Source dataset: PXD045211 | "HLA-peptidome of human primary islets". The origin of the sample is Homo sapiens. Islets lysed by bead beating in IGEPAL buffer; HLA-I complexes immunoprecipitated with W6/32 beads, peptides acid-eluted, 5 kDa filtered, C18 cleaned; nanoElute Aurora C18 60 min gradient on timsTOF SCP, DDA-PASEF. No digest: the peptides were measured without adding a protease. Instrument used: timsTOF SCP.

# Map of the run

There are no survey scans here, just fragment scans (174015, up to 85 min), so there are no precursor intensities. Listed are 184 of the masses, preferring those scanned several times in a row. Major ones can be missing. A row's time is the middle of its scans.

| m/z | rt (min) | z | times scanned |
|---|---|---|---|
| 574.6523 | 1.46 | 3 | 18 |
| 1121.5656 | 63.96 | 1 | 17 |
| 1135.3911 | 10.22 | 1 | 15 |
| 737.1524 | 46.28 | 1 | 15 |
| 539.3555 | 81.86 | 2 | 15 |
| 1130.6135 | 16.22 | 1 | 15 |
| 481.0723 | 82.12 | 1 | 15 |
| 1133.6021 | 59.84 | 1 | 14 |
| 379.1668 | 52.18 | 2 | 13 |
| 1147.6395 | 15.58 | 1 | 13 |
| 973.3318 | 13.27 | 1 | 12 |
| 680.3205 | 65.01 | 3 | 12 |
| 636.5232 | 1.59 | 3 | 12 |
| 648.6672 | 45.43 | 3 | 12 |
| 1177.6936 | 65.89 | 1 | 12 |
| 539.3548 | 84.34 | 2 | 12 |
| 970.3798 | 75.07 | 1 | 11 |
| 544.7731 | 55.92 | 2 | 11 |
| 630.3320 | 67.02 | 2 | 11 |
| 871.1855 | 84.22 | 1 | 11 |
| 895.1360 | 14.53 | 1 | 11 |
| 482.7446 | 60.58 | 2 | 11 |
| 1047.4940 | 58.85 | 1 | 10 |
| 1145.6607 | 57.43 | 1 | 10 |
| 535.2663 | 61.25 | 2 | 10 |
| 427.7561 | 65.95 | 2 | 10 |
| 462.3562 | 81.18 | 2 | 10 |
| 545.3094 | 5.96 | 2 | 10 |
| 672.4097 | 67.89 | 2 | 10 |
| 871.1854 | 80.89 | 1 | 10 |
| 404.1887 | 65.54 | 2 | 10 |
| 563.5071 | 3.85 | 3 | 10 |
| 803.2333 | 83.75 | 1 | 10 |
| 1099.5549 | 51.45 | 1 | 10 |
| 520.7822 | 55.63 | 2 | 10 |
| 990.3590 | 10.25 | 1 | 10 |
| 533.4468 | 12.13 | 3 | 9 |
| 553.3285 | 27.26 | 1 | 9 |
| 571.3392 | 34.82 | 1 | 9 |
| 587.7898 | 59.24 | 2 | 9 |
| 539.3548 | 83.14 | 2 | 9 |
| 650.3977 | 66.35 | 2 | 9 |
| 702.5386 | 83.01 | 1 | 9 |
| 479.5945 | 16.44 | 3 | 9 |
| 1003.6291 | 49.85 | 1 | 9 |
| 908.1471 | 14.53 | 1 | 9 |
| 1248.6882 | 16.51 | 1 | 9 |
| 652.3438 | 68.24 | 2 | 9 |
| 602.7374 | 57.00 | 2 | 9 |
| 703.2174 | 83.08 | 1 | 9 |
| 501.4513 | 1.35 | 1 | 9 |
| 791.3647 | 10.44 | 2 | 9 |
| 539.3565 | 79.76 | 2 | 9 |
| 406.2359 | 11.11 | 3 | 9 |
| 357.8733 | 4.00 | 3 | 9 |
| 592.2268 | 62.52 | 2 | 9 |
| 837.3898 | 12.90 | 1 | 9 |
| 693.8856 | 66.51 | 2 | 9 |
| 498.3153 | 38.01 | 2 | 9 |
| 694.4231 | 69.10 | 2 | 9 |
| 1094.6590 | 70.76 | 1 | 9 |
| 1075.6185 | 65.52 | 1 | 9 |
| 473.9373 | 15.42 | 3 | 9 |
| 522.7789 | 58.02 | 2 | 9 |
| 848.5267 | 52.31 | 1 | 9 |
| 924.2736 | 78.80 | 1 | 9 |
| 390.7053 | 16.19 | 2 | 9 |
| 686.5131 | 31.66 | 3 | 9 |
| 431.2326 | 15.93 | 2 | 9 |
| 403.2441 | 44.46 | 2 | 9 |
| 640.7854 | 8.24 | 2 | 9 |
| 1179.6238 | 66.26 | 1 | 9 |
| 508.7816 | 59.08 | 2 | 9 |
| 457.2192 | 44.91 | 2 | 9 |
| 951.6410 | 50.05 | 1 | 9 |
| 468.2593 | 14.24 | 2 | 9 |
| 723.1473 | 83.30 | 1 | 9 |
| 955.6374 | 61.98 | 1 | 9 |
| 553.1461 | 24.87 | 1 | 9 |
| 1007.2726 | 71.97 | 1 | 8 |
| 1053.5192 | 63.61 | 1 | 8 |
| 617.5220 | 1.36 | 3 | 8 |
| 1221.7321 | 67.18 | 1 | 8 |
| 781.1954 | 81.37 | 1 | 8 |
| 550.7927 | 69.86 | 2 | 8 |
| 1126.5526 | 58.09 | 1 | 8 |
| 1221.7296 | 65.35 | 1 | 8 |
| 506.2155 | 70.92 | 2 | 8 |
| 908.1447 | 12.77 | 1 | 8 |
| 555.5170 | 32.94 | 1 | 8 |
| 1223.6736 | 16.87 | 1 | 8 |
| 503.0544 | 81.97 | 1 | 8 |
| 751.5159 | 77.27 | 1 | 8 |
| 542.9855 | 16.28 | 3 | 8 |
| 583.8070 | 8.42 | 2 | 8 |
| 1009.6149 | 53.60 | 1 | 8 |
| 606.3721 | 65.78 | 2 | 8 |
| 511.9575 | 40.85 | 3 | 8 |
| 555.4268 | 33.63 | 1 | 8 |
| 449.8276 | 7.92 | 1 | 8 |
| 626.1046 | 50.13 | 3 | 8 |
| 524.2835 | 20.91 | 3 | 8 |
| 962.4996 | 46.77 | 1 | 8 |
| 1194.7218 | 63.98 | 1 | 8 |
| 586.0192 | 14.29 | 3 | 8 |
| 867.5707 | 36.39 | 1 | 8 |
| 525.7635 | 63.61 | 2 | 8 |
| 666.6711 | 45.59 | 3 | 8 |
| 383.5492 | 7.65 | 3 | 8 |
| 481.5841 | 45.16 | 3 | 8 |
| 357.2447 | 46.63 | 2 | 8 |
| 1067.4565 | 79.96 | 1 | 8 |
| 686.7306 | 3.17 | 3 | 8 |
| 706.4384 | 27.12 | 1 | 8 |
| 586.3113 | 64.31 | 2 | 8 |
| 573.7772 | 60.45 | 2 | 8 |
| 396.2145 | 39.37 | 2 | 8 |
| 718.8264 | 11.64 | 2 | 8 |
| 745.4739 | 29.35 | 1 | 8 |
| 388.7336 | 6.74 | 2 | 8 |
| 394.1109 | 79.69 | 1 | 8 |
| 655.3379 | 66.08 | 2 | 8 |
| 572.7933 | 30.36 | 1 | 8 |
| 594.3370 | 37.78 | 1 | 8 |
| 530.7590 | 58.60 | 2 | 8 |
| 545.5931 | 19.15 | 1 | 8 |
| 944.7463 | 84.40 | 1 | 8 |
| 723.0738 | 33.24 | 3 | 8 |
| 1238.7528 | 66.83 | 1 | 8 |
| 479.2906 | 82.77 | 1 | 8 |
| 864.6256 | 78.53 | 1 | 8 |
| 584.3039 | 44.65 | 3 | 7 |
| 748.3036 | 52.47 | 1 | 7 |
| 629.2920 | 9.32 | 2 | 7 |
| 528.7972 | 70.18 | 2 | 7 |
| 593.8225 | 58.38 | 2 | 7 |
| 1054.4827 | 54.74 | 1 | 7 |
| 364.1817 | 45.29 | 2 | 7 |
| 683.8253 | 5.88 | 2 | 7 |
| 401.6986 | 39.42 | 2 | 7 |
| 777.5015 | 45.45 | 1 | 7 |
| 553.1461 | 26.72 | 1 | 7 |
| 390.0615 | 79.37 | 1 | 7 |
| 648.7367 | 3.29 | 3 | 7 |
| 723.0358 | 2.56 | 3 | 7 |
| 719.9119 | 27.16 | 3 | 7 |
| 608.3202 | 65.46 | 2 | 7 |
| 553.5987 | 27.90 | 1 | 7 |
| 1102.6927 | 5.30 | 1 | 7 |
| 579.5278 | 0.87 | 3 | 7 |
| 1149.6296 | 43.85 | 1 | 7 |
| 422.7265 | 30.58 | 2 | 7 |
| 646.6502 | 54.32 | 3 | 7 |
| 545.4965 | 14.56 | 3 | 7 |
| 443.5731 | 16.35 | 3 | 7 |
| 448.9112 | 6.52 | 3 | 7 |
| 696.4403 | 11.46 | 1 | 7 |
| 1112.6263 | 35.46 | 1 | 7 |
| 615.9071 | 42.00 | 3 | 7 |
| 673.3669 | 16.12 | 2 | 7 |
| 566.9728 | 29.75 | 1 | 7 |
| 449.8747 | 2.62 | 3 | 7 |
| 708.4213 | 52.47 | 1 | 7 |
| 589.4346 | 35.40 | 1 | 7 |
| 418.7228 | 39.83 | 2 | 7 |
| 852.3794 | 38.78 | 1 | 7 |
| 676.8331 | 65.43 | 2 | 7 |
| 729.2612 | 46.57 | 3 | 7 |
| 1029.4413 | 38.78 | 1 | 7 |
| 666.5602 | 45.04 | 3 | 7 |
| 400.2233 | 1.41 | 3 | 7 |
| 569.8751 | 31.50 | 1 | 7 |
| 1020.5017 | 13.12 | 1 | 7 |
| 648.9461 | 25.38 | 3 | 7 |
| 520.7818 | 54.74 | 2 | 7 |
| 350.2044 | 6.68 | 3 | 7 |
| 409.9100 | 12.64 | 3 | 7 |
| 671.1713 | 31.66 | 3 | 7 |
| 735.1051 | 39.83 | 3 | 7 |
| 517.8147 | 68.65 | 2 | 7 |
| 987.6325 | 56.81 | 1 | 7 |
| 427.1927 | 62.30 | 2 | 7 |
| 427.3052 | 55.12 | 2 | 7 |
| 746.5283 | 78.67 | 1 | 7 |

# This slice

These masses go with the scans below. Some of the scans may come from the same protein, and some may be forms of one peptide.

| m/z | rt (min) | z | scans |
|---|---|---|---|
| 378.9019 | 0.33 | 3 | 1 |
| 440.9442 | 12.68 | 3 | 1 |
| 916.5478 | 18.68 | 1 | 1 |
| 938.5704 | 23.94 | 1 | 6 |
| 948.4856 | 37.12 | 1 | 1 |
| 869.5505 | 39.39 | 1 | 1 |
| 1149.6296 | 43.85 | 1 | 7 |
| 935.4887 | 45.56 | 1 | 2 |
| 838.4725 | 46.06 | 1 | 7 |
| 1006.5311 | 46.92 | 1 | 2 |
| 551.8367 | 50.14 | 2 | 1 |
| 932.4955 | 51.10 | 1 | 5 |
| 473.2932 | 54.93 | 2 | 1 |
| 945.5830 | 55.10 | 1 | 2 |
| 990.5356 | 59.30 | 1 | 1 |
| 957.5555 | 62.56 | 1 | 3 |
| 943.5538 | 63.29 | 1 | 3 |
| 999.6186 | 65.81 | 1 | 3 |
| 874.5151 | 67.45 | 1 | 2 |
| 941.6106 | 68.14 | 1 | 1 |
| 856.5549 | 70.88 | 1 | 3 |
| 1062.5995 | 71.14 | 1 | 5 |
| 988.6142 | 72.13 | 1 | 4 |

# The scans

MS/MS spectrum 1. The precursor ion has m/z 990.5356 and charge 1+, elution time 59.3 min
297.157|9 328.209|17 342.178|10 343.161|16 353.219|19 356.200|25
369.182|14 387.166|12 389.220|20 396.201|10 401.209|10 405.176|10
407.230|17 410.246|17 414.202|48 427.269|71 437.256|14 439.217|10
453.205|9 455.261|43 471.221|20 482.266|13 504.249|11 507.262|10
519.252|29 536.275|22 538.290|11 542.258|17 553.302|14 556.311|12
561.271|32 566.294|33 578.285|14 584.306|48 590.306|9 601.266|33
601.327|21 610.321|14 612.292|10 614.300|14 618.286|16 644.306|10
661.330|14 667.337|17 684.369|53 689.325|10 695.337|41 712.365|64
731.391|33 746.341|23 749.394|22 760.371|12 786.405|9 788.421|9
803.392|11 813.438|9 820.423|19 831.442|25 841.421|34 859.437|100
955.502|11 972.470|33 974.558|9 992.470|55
Explained peaks: 859.44 -> b9; 427.27 -> a6; 712.37 -> b8; 684.37 -> a8; 584.31 -> b7; 414.20 -> GVEQ internal; 455.26 -> b6; 695.34 -> b8-NH3; 841.42 -> b9-H2O; 566.29 -> b7-H2O; 831.44 -> a9; 356.20 -> b5; 536.28 -> y4; 749.39 -> y7; 389.22 -> y3-H2O; 820.42 -> y8; 407.23 -> y3; 343.16 -> GGVE internal; 437.26 -> b6-H2O; 556.31 -> a7; 387.17 -> EQF-H2O internal; 504.25 -> VEQF internal; 803.39 -> y8-NH3; 405.18 -> EQF internal
Peptide matches:
1. GLAGGVEQFI (confident)
From: CD9 antigen (CD9, P21926)

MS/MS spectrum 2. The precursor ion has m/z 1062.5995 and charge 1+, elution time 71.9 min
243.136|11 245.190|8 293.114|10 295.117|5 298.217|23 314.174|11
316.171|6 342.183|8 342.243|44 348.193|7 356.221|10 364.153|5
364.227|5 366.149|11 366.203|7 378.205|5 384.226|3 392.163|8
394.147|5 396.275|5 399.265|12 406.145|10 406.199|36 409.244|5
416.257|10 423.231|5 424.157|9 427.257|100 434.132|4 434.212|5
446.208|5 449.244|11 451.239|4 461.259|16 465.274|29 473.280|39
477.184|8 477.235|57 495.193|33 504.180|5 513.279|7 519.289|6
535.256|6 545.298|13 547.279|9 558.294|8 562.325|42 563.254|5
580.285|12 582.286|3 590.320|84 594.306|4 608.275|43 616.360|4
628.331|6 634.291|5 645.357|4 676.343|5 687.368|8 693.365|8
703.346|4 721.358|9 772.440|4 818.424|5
Explained peaks: 427.26 -> b4; 590.32 -> b5; 342.24 -> y3; 562.33 -> a5; 473.28 -> y4; 406.20 -> IEY internal; 298.22 -> b3; 399.27 -> a4; 356.22 -> IIE internal; 406.15 -> EYM-H2O internal; 424.16 -> EYM internal; 721.36 -> b6; 392.16 -> YMP internal; 342.18 -> MPL internal; 693.37 -> a6; 245.19 -> y2; 519.29 -> IIEY internal; 818.42 -> b7; 409.24 -> b4-H2O; 703.35 -> b6-H2O
Peptide matches:
1. AIIEYMPLL (confident)
From: Serine/threonine-protein phosphatase 2A 65 kDa regulatory subunit A alpha isoform (PPP2R1A, P30153) (or a close relative)

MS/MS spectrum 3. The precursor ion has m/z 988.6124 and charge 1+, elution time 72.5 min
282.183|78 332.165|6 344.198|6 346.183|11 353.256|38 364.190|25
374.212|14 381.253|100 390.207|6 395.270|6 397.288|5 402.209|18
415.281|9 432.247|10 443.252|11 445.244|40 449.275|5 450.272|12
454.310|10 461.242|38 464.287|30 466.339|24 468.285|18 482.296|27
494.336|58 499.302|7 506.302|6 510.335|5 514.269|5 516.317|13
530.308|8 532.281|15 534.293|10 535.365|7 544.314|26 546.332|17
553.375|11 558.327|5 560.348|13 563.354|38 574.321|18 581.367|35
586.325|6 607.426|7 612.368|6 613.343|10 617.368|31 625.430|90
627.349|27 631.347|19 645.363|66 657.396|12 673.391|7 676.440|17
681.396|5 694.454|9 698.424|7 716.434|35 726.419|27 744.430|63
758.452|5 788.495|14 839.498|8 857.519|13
Explained peaks: 381.25 -> PIAV internal; 625.43 -> y6; 282.18 -> PIA internal; 645.36 -> b6; 744.43 -> b7; 494.34 -> PIAVL internal; 445.24 -> YPIA internal; 461.24 -> b4; 716.43 -> a7; 617.37 -> a6; 627.35 -> b6-H2O; 726.42 -> b7-H2O; 364.19 -> b3; 574.32 -> b5; 546.33 -> a5; 788.50 -> y7; 374.21 -> LYP internal; 857.52 -> b8; 839.50 -> b8-H2O; 397.29 -> y4-H2O
Peptide matches:
1. SLYPIAVLI (confident)
From: Serine/threonine-protein phosphatase 2A 65 kDa regulatory subunit A alpha isoform (PPP2R1A, P30153) (or a close relative)

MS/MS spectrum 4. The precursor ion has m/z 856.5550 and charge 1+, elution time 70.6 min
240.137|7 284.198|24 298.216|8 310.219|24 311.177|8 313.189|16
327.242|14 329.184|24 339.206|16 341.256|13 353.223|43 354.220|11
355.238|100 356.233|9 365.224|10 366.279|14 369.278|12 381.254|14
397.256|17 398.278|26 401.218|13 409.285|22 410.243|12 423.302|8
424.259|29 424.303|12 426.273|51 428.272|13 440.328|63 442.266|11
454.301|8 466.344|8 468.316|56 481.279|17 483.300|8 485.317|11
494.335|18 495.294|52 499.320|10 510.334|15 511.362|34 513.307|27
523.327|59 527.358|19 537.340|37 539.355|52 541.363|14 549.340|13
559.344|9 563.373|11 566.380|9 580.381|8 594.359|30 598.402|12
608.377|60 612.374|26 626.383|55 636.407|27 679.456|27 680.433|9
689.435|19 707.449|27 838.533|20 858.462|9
Explained peaks: 355.24 -> b4; 440.33 -> a5; 608.38 -> b7-H2O; 468.32 -> b5; 626.38 -> b7; 539.36 -> b6; 511.36 -> a6; 707.45 -> b8-H2O; 329.18 -> GLAS internal; 284.20 -> LLG internal; 838.53 -> p-H2O; 327.24 -> a4; 559.34 -> y6; 298.22 -> b3
Peptide matches:
1. ALLGLASVI (leaning)
2. ALLGSALLV (doubtful)
3. AILGGTIVI (doubtful)
From: Annexin A9 (ANXA9, O76027), if the peptide is right

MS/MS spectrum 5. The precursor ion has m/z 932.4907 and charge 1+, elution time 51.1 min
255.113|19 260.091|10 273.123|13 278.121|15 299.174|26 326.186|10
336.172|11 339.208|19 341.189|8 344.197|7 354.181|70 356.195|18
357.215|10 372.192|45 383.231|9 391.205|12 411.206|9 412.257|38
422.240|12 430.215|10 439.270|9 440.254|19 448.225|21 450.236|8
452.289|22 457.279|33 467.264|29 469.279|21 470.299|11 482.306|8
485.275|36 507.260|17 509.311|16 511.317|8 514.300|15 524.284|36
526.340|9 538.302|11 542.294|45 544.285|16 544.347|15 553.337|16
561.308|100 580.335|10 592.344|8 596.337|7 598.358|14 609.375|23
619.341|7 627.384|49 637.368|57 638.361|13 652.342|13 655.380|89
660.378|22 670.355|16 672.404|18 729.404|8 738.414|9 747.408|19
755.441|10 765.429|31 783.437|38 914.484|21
Explained peaks: 561.31 -> y5; 655.38 -> b7; 354.18 -> b4-H2O; 637.37 -> b7-H2O; 627.38 -> a7; 542.29 -> b6; 372.19 -> b4; 412.26 -> IGLQ internal; 783.44 -> b8; 524.28 -> b6-H2O; 485.28 -> b5; 457.28 -> a5; 765.43 -> b8-H2O; 467.26 -> b5-H2O; 299.17 -> GLQ internal; 660.38 -> y6; 914.48 -> p-H2O; 448.23 -> y4; 747.41 -> y7; 544.29 -> y5-NH3; 278.12 -> y2; 514.30 -> a6; 638.36 -> b7-NH3; 273.12 -> b3; 391.21 -> y3; 430.22 -> y4-H2O; 755.44 -> a8; 357.22 -> SVIG internal; 729.40 -> y7-H2O; 344.20 -> a4
Peptide matches:
1. GQSVIGLQM (confident)
From: Calponin-3 (CNN3, Q15417)

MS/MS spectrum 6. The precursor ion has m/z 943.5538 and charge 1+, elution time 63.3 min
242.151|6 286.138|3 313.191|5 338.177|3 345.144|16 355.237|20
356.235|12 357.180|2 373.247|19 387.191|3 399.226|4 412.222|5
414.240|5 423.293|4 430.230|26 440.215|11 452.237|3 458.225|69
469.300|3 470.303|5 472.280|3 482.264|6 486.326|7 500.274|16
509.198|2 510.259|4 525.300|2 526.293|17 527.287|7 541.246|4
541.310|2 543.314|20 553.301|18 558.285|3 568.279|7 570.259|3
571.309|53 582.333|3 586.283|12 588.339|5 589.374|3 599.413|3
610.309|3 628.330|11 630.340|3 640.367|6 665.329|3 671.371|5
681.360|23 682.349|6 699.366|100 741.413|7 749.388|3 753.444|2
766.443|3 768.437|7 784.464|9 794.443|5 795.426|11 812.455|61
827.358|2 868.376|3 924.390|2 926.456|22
Explained peaks: 699.37 -> b7; 458.23 -> b5; 812.46 -> b8; 571.31 -> b6; 430.23 -> a5; 681.36 -> b7-H2O; 543.31 -> a6; 355.24 -> y3-H2O; 373.25 -> y3; 553.30 -> b6-H2O; 345.14 -> b4; 795.43 -> b8-NH3; 440.22 -> b5-H2O; 784.46 -> a8; 486.33 -> y4; 242.15 -> IQ internal; 682.35 -> b7-NH3; 671.37 -> a7; 794.44 -> b8-H2O; 399.23 -> GDII internal; 387.19 -> TGDI internal; 469.30 -> y4-NH3; 599.41 -> y5; 286.14 -> GDI internal; 753.44 -> y7-H2O
Peptide matches:
1. ATGDIIQII (tentative)
2. TNELLQII (doubtful)
3. NTELIQLL (doubtful)
From: 55 kDa erythrocyte membrane protein (MPP1, Q00013), if the peptide is right

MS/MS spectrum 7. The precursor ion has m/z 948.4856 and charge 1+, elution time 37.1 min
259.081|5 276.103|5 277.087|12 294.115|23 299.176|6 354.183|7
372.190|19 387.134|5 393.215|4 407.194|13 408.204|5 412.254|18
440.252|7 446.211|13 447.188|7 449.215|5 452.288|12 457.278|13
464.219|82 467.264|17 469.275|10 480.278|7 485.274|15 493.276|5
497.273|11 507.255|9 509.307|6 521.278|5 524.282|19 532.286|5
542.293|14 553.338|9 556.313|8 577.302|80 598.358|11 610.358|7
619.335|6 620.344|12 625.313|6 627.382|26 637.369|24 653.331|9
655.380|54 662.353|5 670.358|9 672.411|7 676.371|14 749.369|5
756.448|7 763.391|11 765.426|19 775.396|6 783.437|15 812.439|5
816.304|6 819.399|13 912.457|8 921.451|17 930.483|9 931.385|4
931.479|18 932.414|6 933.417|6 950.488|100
Compared with scan 5, this peptide measures about 15.99 Da heavier. Shared peaks include scan 5's b4, b5, b6, b7 and b8. Shifted by that mass: scan 5's y2 to 294.12, y3 to 407.19, y4 to 464.22, y5 to 577.30, y6 to 676.37.
Explained peaks: 464.22 -> y4; 577.30 -> y5; 655.38 -> b7; 627.38 -> a7; 637.37 -> b7-H2O; 294.12 -> y2; 765.43 -> b8-H2O; 372.19 -> b4; 524.28 -> b6-H2O; 412.25 -> IGLQ internal; 467.26 -> b5-H2O; 783.44 -> b8; 485.27 -> b5; 542.29 -> b6; 676.37 -> y6; 457.28 -> a5; 446.21 -> y4-H2O; 407.19 -> y3; 763.39 -> y7; 930.48 -> p-H2O; 447.19 -> y4-NH3; 354.18 -> b4-H2O; 299.18 -> GLQ internal; 408.20 -> y3 13C; 276.10 -> y2-H2O
Peptide matches:
1. GQSVIGLQM[Oxidation] (confident)
From: Calponin-3 (CNN3, Q15417)

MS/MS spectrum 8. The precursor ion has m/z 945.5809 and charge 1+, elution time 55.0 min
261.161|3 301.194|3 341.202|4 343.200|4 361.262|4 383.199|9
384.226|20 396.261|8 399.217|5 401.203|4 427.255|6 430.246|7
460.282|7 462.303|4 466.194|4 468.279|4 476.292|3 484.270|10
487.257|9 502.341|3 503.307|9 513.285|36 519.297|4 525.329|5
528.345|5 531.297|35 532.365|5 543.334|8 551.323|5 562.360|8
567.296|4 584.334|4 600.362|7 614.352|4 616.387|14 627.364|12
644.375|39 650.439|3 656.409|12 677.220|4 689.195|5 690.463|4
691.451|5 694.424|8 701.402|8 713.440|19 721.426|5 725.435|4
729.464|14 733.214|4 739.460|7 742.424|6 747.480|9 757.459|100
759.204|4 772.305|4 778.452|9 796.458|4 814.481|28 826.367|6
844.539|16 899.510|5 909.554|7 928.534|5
Explained peaks: 757.46 -> b7; 644.38 -> b6; 513.29 -> b5-H2O; 531.30 -> b5; 814.48 -> b8; 384.23 -> b4; 844.54 -> y8; 616.39 -> a6; 729.46 -> a7; 627.36 -> b6-NH3; 656.41 -> PGKFLL internal; 747.48 -> y7; 503.31 -> a5; 543.33 -> PGKFL internal; 562.36 -> y5; 430.25 -> PGKF internal; 739.46 -> b7-H2O; 928.53 -> p-NH3; 690.46 -> y6; 796.46 -> b8-H2O; 261.16 -> FL internal; 502.34 -> KFLL internal
Peptide matches:
1. TPGKFLLGL (confident)
From: Protein FAM8A1 (FAM8A1, Q9UBU6)

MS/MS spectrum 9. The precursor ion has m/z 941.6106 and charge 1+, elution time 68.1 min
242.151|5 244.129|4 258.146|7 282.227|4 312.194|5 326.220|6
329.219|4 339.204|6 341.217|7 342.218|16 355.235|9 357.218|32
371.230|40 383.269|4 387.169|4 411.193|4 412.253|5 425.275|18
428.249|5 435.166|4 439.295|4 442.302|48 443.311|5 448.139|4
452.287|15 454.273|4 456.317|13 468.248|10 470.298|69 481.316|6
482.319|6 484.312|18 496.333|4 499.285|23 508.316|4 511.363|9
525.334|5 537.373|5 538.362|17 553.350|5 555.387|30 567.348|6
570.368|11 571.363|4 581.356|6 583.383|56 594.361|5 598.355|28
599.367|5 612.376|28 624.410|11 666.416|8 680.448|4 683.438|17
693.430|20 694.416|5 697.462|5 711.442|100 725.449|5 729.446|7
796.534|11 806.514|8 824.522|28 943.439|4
Explained peaks: 711.44 -> b8; 371.23 -> b4; 612.38 -> b7; 824.52 -> b9; 499.29 -> b6; 693.43 -> b8-H2O; 683.44 -> a8; 796.53 -> a9; 355.24 -> LGAL internal; 806.51 -> b9-H2O; 258.15 -> b3; 341.22 -> GALV internal; 428.25 -> b5; 443.31 -> y4; 242.15 -> LGA internal; 594.36 -> b7-H2O; 571.36 -> y6
Peptide matches:
1. GLSLGALVIV (confident)
From: Cadherin-15 (CDH15, P55291)

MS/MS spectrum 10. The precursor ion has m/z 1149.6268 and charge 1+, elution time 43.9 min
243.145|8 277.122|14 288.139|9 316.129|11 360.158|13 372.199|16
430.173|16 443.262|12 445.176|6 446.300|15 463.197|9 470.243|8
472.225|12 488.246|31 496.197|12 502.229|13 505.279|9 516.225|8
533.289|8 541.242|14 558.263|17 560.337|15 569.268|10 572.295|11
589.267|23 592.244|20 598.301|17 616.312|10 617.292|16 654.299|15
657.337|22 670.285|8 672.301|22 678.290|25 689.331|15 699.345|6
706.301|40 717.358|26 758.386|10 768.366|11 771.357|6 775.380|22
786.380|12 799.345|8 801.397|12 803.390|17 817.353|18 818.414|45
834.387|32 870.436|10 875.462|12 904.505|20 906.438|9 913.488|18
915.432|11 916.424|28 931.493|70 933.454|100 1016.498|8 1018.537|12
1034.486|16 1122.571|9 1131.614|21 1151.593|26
Explained peaks: 931.49 -> b8; 818.41 -> b7; 488.25 -> b4; 717.36 -> b6; 589.27 -> PFDQT internal; 1131.61 -> p-H2O; 913.49 -> b8-H2O; 598.30 -> b5-H2O; 360.16 -> PFD internal; 1018.54 -> b9; 801.40 -> b7-NH3; 616.31 -> b5; 906.44 -> y8-H2O; 699.35 -> b6-H2O
Peptide matches:
1. KPFDQTTISL (confident)
From: Calponin-3 (CNN3, Q15417)

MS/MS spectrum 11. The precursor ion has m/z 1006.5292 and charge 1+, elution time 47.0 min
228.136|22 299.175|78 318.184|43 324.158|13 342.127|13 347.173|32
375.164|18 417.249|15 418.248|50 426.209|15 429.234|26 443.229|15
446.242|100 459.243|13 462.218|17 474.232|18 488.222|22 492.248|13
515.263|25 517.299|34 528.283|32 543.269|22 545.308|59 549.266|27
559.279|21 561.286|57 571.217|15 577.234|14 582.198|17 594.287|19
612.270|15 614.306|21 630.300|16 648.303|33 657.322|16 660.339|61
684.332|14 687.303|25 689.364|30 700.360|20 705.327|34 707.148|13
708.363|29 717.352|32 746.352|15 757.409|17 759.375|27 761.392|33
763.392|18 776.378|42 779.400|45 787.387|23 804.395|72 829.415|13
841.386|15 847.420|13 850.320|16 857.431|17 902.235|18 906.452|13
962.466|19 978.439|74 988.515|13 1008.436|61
Explained peaks: 446.24 -> b4; 299.18 -> b3; 804.40 -> b8; 660.34 -> b6; 545.31 -> b5; 561.29 -> y6; 418.25 -> a4; 779.40 -> y8; 318.18 -> AFV internal; 761.39 -> y8-H2O; 347.17 -> QAF internal; 717.35 -> b7; 528.28 -> b5-NH3; 689.36 -> a7; 708.36 -> y7; 543.27 -> y6-H2O; 228.14 -> b2; 462.22 -> y5; 857.43 -> b9-H2O; 988.52 -> p-H2O
Peptide matches:
1. VQAFVDGSAI (confident)
From: SPATS2-like protein (SPATS2L, Q9NUQ6)

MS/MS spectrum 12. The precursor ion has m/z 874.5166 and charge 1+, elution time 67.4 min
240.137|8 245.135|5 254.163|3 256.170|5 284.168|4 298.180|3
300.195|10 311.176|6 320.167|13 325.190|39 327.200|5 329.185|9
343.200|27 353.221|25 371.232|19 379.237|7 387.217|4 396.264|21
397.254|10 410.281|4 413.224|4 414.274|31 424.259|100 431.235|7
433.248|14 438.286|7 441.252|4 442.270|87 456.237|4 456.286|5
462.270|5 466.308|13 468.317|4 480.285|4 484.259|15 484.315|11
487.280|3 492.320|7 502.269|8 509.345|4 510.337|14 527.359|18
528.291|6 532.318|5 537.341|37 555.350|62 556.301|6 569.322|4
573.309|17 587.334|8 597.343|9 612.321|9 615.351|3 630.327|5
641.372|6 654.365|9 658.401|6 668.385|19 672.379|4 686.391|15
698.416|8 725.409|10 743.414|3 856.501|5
Explained peaks: 424.26 -> b5-H2O; 442.27 -> b5; 555.35 -> b6; 325.19 -> b4-H2O; 537.34 -> b6-H2O; 414.27 -> a5; 343.20 -> b4; 371.23 -> LASV internal; 668.39 -> b7-H2O; 527.36 -> a6; 686.39 -> b7; 433.25 -> y4; 320.17 -> y3; 725.41 -> b8-H2O; 300.20 -> SVI internal; 431.24 -> SVIM internal; 658.40 -> a7; 256.17 -> b3; 856.50 -> p-H2O; 532.32 -> y5; 245.14 -> IM internal; 672.38 -> y7-H2O; 743.41 -> b8
Peptide matches:
1. ALASVIMGL (confident)
From: Serine/threonine-protein phosphatase 2A 65 kDa regulatory subunit A alpha isoform (PPP2R1A, P30153) (or a close relative)

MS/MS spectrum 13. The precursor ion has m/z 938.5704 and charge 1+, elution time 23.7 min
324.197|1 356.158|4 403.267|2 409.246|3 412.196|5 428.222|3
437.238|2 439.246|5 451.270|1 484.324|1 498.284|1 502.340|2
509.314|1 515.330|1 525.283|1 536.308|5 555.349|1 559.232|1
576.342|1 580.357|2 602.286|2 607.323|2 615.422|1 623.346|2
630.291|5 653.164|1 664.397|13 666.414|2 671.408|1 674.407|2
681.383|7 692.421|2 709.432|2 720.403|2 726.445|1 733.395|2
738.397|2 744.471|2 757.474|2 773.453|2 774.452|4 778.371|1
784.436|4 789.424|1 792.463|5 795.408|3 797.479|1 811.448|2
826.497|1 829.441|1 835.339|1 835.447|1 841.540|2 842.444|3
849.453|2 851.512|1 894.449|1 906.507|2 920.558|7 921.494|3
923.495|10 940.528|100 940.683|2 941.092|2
Explained peaks: 664.40 -> b6; 920.56 -> p-H2O; 792.46 -> b7; 536.31 -> b5; 774.45 -> b7-H2O; 409.25 -> a4; 403.27 -> y3; 502.34 -> y4; 437.24 -> b4; 841.54 -> y7; 744.47 -> y6; 484.32 -> y4-H2O; 726.45 -> y6-H2O; 615.42 -> y5
Peptide matches:
1. PPELVKQK (confident)
From: Serine/threonine-protein kinase RIO2 (RIOK2, Q9BVS4)

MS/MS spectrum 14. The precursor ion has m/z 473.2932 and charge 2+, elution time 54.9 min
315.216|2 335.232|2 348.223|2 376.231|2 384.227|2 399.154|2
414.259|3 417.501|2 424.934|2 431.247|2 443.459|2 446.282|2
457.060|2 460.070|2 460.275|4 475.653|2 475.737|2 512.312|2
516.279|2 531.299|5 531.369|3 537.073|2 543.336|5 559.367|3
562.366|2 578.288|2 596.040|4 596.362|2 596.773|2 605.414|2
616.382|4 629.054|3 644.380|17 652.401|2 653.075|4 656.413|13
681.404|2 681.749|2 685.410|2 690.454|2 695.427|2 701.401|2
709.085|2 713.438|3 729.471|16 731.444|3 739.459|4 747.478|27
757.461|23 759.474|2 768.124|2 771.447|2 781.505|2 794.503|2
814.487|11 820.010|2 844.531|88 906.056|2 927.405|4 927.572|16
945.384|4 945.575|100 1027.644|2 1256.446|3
The same neutral mass as scan 8, at another charge and at about the same time. Shared peaks include scan 8's b5, b6, b7, b8, y5, y6, y7 and y8.
Explained peaks: 945.58 -> p; 844.53 -> y8; 747.48 -> y7; 757.46 -> b7; 644.38 -> b6; 729.47 -> a7; 656.41 -> PGKFLL internal; 814.49 -> b8; 531.30 -> b5; 543.34 -> PGKFL internal; 616.38 -> a6; 739.46 -> b7-H2O; 414.26 -> y8-NH3^2; 690.45 -> y6; 446.28 -> GKFL internal; 562.37 -> y5; 384.23 -> b4
Peptide matches:
1. TPGKFLLGL (confident)
From: Protein FAM8A1 (FAM8A1, Q9UBU6)

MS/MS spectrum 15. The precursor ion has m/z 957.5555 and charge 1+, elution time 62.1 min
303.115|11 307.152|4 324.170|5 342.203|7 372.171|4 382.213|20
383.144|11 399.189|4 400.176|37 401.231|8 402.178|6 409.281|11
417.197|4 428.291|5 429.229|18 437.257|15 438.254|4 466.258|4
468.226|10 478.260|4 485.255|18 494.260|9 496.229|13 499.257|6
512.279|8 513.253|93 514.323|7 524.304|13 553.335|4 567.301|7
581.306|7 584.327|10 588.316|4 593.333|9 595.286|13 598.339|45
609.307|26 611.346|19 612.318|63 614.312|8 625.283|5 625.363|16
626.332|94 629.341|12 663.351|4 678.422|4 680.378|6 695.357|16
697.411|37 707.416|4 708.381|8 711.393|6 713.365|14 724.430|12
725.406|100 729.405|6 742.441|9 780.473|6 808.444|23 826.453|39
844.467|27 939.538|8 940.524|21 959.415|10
Explained peaks: 725.41 -> b7; 626.33 -> b6; 513.25 -> b5; 612.32 -> PNGMIV internal; 598.34 -> a6; 826.45 -> b8; 697.41 -> a7; 844.47 -> y8; 609.31 -> b6-NH3; 808.44 -> b8-H2O; 940.52 -> p-NH3; 382.21 -> b4; 485.26 -> a5; 496.23 -> b5-NH3; 303.12 -> NGM internal; 939.54 -> p-H2O; 708.38 -> b7-NH3; 401.23 -> GMIV internal; 729.41 -> y7-H2O
Peptide matches:
1. LPNGMIVTL (fairly confident)
From: Phosphatidylinositol 4,5-bisphosphate 3-kinase catalytic subunit alpha isoform (PIK3CA, P42336)

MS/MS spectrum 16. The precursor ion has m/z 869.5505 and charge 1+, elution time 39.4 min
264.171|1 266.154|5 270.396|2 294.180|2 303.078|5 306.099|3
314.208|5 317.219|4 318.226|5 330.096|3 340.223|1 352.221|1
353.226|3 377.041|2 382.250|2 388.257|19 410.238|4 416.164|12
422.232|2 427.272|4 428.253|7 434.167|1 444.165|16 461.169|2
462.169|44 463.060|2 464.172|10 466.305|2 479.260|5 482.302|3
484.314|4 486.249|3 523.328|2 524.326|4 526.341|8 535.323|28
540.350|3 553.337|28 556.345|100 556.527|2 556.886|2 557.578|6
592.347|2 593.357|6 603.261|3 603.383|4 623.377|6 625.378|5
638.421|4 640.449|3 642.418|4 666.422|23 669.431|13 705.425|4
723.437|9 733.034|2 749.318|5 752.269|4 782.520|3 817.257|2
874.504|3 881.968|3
Explained peaks: 556.35 -> y6; 553.34 -> b6; 535.32 -> b6-H2O; 666.42 -> b7; 388.26 -> y4; 669.43 -> y7; 723.44 -> b8; 314.21 -> b3; 638.42 -> a7; 410.24 -> PAALG internal; 705.43 -> b8-H2O; 317.22 -> y3; 782.52 -> y8; 482.30 -> b5
Peptide matches:
1. SILPAALGK (confident)
From: Prostamide/prostaglandin F synthase (PRXL2B, Q8TBF2)

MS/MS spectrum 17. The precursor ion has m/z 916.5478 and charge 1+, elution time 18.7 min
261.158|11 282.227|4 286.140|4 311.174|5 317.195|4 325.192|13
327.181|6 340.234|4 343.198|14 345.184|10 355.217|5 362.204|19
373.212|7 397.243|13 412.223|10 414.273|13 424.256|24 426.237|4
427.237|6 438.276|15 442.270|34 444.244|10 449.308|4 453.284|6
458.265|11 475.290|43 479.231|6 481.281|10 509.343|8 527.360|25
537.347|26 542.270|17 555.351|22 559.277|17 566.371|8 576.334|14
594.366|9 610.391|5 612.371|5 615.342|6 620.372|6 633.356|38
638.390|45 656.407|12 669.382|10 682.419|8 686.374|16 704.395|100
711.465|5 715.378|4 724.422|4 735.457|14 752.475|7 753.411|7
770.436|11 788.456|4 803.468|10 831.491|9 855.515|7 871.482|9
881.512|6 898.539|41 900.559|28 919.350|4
Explained peaks: 704.40 -> y7; 638.39 -> b7-H2O; 475.29 -> y4; 898.54 -> p-H2O; 633.36 -> y6; 442.27 -> b5; 537.35 -> b6-H2O; 527.36 -> a6; 424.26 -> b5-H2O; 555.35 -> b6; 362.20 -> y3; 686.37 -> y7-H2O; 576.33 -> y5; 343.20 -> AGTL internal; 414.27 -> a5; 656.41 -> b7; 458.27 -> y4-NH3; 770.44 -> b8; 261.16 -> y2; 803.47 -> y8; 373.21 -> GTLT internal; 753.41 -> b8-NH3; 615.34 -> y6-H2O
Peptide matches:
1. IVAGTLTNK (confident)
From: NADH dehydrogenase [ubiquinone] iron-sulfur protein 7, mitochondrial (NDUFS7, O75251)

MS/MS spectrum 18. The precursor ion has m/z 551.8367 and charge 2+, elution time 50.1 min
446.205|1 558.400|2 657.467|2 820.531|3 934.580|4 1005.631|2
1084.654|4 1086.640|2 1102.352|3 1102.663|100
Explained peaks: 1102.66 -> p; 934.58 -> y8; 820.53 -> y7; 657.47 -> y6; 558.40 -> y5; 446.21 -> b4
Peptide matches:
1. PANYVKILGK (fairly confident)
From: Peroxisomal membrane protein PEX13 (PEX13, Q92968)

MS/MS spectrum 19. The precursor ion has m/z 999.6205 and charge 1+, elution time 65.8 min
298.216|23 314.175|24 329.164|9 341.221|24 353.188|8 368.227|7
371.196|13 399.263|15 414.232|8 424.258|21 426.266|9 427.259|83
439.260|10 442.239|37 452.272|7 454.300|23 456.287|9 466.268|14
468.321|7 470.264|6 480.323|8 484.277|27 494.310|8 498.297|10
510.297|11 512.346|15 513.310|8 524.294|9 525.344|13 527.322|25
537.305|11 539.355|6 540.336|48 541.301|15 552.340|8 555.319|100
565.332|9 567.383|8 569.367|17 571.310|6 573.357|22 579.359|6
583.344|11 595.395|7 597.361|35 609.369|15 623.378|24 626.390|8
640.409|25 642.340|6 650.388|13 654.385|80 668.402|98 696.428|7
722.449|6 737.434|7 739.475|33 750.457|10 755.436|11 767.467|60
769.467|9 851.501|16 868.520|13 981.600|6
Explained peaks: 668.40 -> b7; 427.26 -> b4; 767.47 -> b8; 540.34 -> b5; 597.36 -> b6; 739.48 -> a8; 640.41 -> a7; 314.18 -> LAE internal; 341.22 -> IGAV internal; 298.22 -> b3; 573.36 -> y6; 569.37 -> a6; 399.26 -> a4; 512.35 -> a5; 868.52 -> b9; 650.39 -> b7-H2O; 371.20 -> AEIG internal; 755.44 -> y8-H2O; 981.60 -> p-H2O; 579.36 -> b6-H2O
Peptide matches:
1. LLAEIGAVTL (fairly confident)
From: tRNA-splicing endonuclease subunit Sen34 (TSEN34, Q9BSV6)

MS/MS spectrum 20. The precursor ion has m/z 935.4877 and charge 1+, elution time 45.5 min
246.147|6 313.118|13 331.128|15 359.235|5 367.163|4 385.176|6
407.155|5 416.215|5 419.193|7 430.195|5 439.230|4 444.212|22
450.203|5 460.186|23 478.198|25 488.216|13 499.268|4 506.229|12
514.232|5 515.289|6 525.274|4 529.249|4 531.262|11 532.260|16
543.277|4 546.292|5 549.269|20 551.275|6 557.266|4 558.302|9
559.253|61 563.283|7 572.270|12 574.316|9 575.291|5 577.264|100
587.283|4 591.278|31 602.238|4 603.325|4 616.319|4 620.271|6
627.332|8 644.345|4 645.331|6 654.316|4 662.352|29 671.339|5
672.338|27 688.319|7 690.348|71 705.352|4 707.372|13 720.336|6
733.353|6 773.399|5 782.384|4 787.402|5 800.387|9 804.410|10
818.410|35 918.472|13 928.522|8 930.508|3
Explained peaks: 577.26 -> b6; 690.35 -> b7; 559.25 -> b6-H2O; 818.41 -> b8; 662.35 -> a7; 672.34 -> b7-H2O; 549.27 -> a6; 331.13 -> DGSA internal; 918.47 -> p-NH3; 488.22 -> b5-H2O; 506.23 -> b5; 574.32 -> y6; 800.39 -> b8-H2O; 419.19 -> b4; 246.15 -> y2; 671.34 -> y7-H2O; 359.24 -> y3
Peptide matches:
1. FVDGSAIQV (confident)
From: SPATS2-like protein (SPATS2L, Q9NUQ6)

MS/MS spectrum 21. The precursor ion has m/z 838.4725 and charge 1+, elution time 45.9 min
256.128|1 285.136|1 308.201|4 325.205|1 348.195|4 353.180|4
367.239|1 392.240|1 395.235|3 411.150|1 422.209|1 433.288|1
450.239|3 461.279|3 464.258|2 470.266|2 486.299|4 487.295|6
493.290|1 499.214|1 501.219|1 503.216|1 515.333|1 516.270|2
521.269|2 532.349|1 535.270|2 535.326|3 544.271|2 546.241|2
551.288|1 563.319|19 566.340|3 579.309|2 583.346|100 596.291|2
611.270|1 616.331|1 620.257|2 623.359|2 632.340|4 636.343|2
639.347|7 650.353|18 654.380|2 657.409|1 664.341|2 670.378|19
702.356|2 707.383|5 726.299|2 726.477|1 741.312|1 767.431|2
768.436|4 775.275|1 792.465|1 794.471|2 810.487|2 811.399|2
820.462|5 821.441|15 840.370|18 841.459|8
Explained peaks: 583.35 -> y6; 563.32 -> b6; 670.38 -> y7; 650.35 -> b7; 821.44 -> p-NH3; 707.38 -> b8; 820.46 -> p-H2O; 632.34 -> b7-H2O; 353.18 -> b4; 486.30 -> y5; 308.20 -> PPL internal; 395.24 -> SPPL internal; 535.33 -> a6; 450.24 -> b5; 579.31 -> PSPPLS internal; 767.43 -> y8; 256.13 -> b3
Peptide matches:
1. APSPPLSGL (confident)
From: RUS family member 1 (RUSF1, Q96GQ5)

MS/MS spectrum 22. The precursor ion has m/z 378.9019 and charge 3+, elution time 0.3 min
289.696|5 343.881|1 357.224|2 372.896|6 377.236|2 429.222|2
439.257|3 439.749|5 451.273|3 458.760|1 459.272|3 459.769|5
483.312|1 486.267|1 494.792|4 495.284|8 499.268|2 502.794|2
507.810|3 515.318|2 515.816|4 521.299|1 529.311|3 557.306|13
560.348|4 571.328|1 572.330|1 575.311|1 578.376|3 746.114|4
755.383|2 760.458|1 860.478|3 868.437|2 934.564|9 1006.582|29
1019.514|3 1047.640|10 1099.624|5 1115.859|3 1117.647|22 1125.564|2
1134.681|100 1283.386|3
Explained peaks: 1134.68 -> p; 557.31 -> b5; 1047.64 -> y8; 934.56 -> y7; 372.90 -> p-H2O^3; 289.70 -> y4^2; 494.79 -> b8^2; 515.82 -> y8-NH3^2; 459.27 -> y7-NH3^2; 578.38 -> y4; 860.48 -> b7; 529.31 -> a5; 515.32 -> y8-H2O^2; 357.22 -> b3; 760.46 -> y6-H2O; 486.27 -> b8-NH3^2
Peptide matches:
1. SIRAEFRKK (confident)
From: Annexin A9 (ANXA9, O76027)

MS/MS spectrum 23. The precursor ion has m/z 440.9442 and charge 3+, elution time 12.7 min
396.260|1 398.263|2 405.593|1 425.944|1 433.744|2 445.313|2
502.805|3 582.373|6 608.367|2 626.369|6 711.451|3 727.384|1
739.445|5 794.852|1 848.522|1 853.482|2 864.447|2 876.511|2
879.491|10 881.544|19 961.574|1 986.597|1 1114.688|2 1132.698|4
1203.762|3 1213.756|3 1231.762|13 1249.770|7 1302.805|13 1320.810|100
Explained peaks: 1320.81 -> p; 1231.76 -> b11; 626.37 -> b6; 582.37 -> y5; 739.45 -> b7; 1132.70 -> b10; 1203.76 -> a11; 711.45 -> a7; 1213.76 -> b11-H2O; 502.81 -> b9^2; 876.51 -> b8; 445.31 -> y4; 1114.69 -> b10-H2O; 848.52 -> a8; 986.60 -> b9-H2O
Peptide matches:
1. ELRVAGIHKKVA (confident)
From: Large ribosomal subunit protein eL13 (RPL13, P26373)

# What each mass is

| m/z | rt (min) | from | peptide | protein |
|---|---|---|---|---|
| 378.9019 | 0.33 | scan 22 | SIRAEFRKK | ANXA9 |
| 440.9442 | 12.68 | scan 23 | ELRVAGIHKKVA | RPL13 |
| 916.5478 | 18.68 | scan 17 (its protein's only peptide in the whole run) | IVAGTLTNK | NDUFS7 (rests on one peptide) |
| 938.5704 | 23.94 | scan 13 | PPELVKQK | RIOK2 |
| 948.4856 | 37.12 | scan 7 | GQSVIGLQM[Oxidation] | CNN3 |
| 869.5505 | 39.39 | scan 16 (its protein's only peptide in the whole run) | SILPAALGK | PRXL2B (rests on one peptide) |
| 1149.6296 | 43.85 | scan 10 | KPFDQTTISL | CNN3 |
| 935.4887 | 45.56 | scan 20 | FVDGSAIQV | SPATS2L |
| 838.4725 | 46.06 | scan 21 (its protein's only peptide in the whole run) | APSPPLSGL | RUSF1 (rests on one peptide) |
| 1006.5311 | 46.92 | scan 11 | VQAFVDGSAI | SPATS2L |
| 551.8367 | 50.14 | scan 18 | PANYVKILGK | PEX13 |
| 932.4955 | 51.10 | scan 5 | GQSVIGLQM | CNN3 |
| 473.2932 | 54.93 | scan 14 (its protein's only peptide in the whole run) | TPGKFLLGL | FAM8A1 (rests on one peptide) |
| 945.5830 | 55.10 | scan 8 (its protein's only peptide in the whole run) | TPGKFLLGL | FAM8A1 (rests on one peptide) |
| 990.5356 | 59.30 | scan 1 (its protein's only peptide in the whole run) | GLAGGVEQFI | CD9 (rests on one peptide) |
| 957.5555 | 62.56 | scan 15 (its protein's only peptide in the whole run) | LPNGMIVTL | PIK3CA (rests on one peptide) |
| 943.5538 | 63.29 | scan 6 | ATGDIIQII (uncertain) | MPP1, if the peptide is right |
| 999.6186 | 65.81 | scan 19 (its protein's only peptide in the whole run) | LLAEIGAVTL | TSEN34 (rests on one peptide) |
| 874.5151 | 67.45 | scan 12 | ALASVIMGL | PPP2R1A (or a close relative) |
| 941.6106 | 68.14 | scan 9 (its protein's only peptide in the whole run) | GLSLGALVIV | CDH15 (rests on one peptide) |
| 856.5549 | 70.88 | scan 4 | ALLGLASVI (uncertain) | ANXA9, if the peptide is right |
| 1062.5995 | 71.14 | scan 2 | AIIEYMPLL | PPP2R1A (or a close relative) |
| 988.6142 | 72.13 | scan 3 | SLYPIAVLI | PPP2R1A (or a close relative) |

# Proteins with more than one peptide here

- Scans 2, 3 and 12: 3 peptides of Serine/threonine-protein phosphatase 2A 65 kDa regulatory subunit A alpha isoform (PPP2R1A, P30153). These scans cover residues 9-17, 344-352 and 422-430 of its 589 residues. Each could also come from a close relative.
- Scans 5, 7 and 10: 2 peptides of Calponin-3 (CNN3, Q15417). These scans cover residues 160-168 and 197-206 of its 329 residues.
- Scans 11 and 20: 2 peptides of SPATS2-like protein (SPATS2L, Q9NUQ6). These scans cover residues 44-55 of its 558 residues.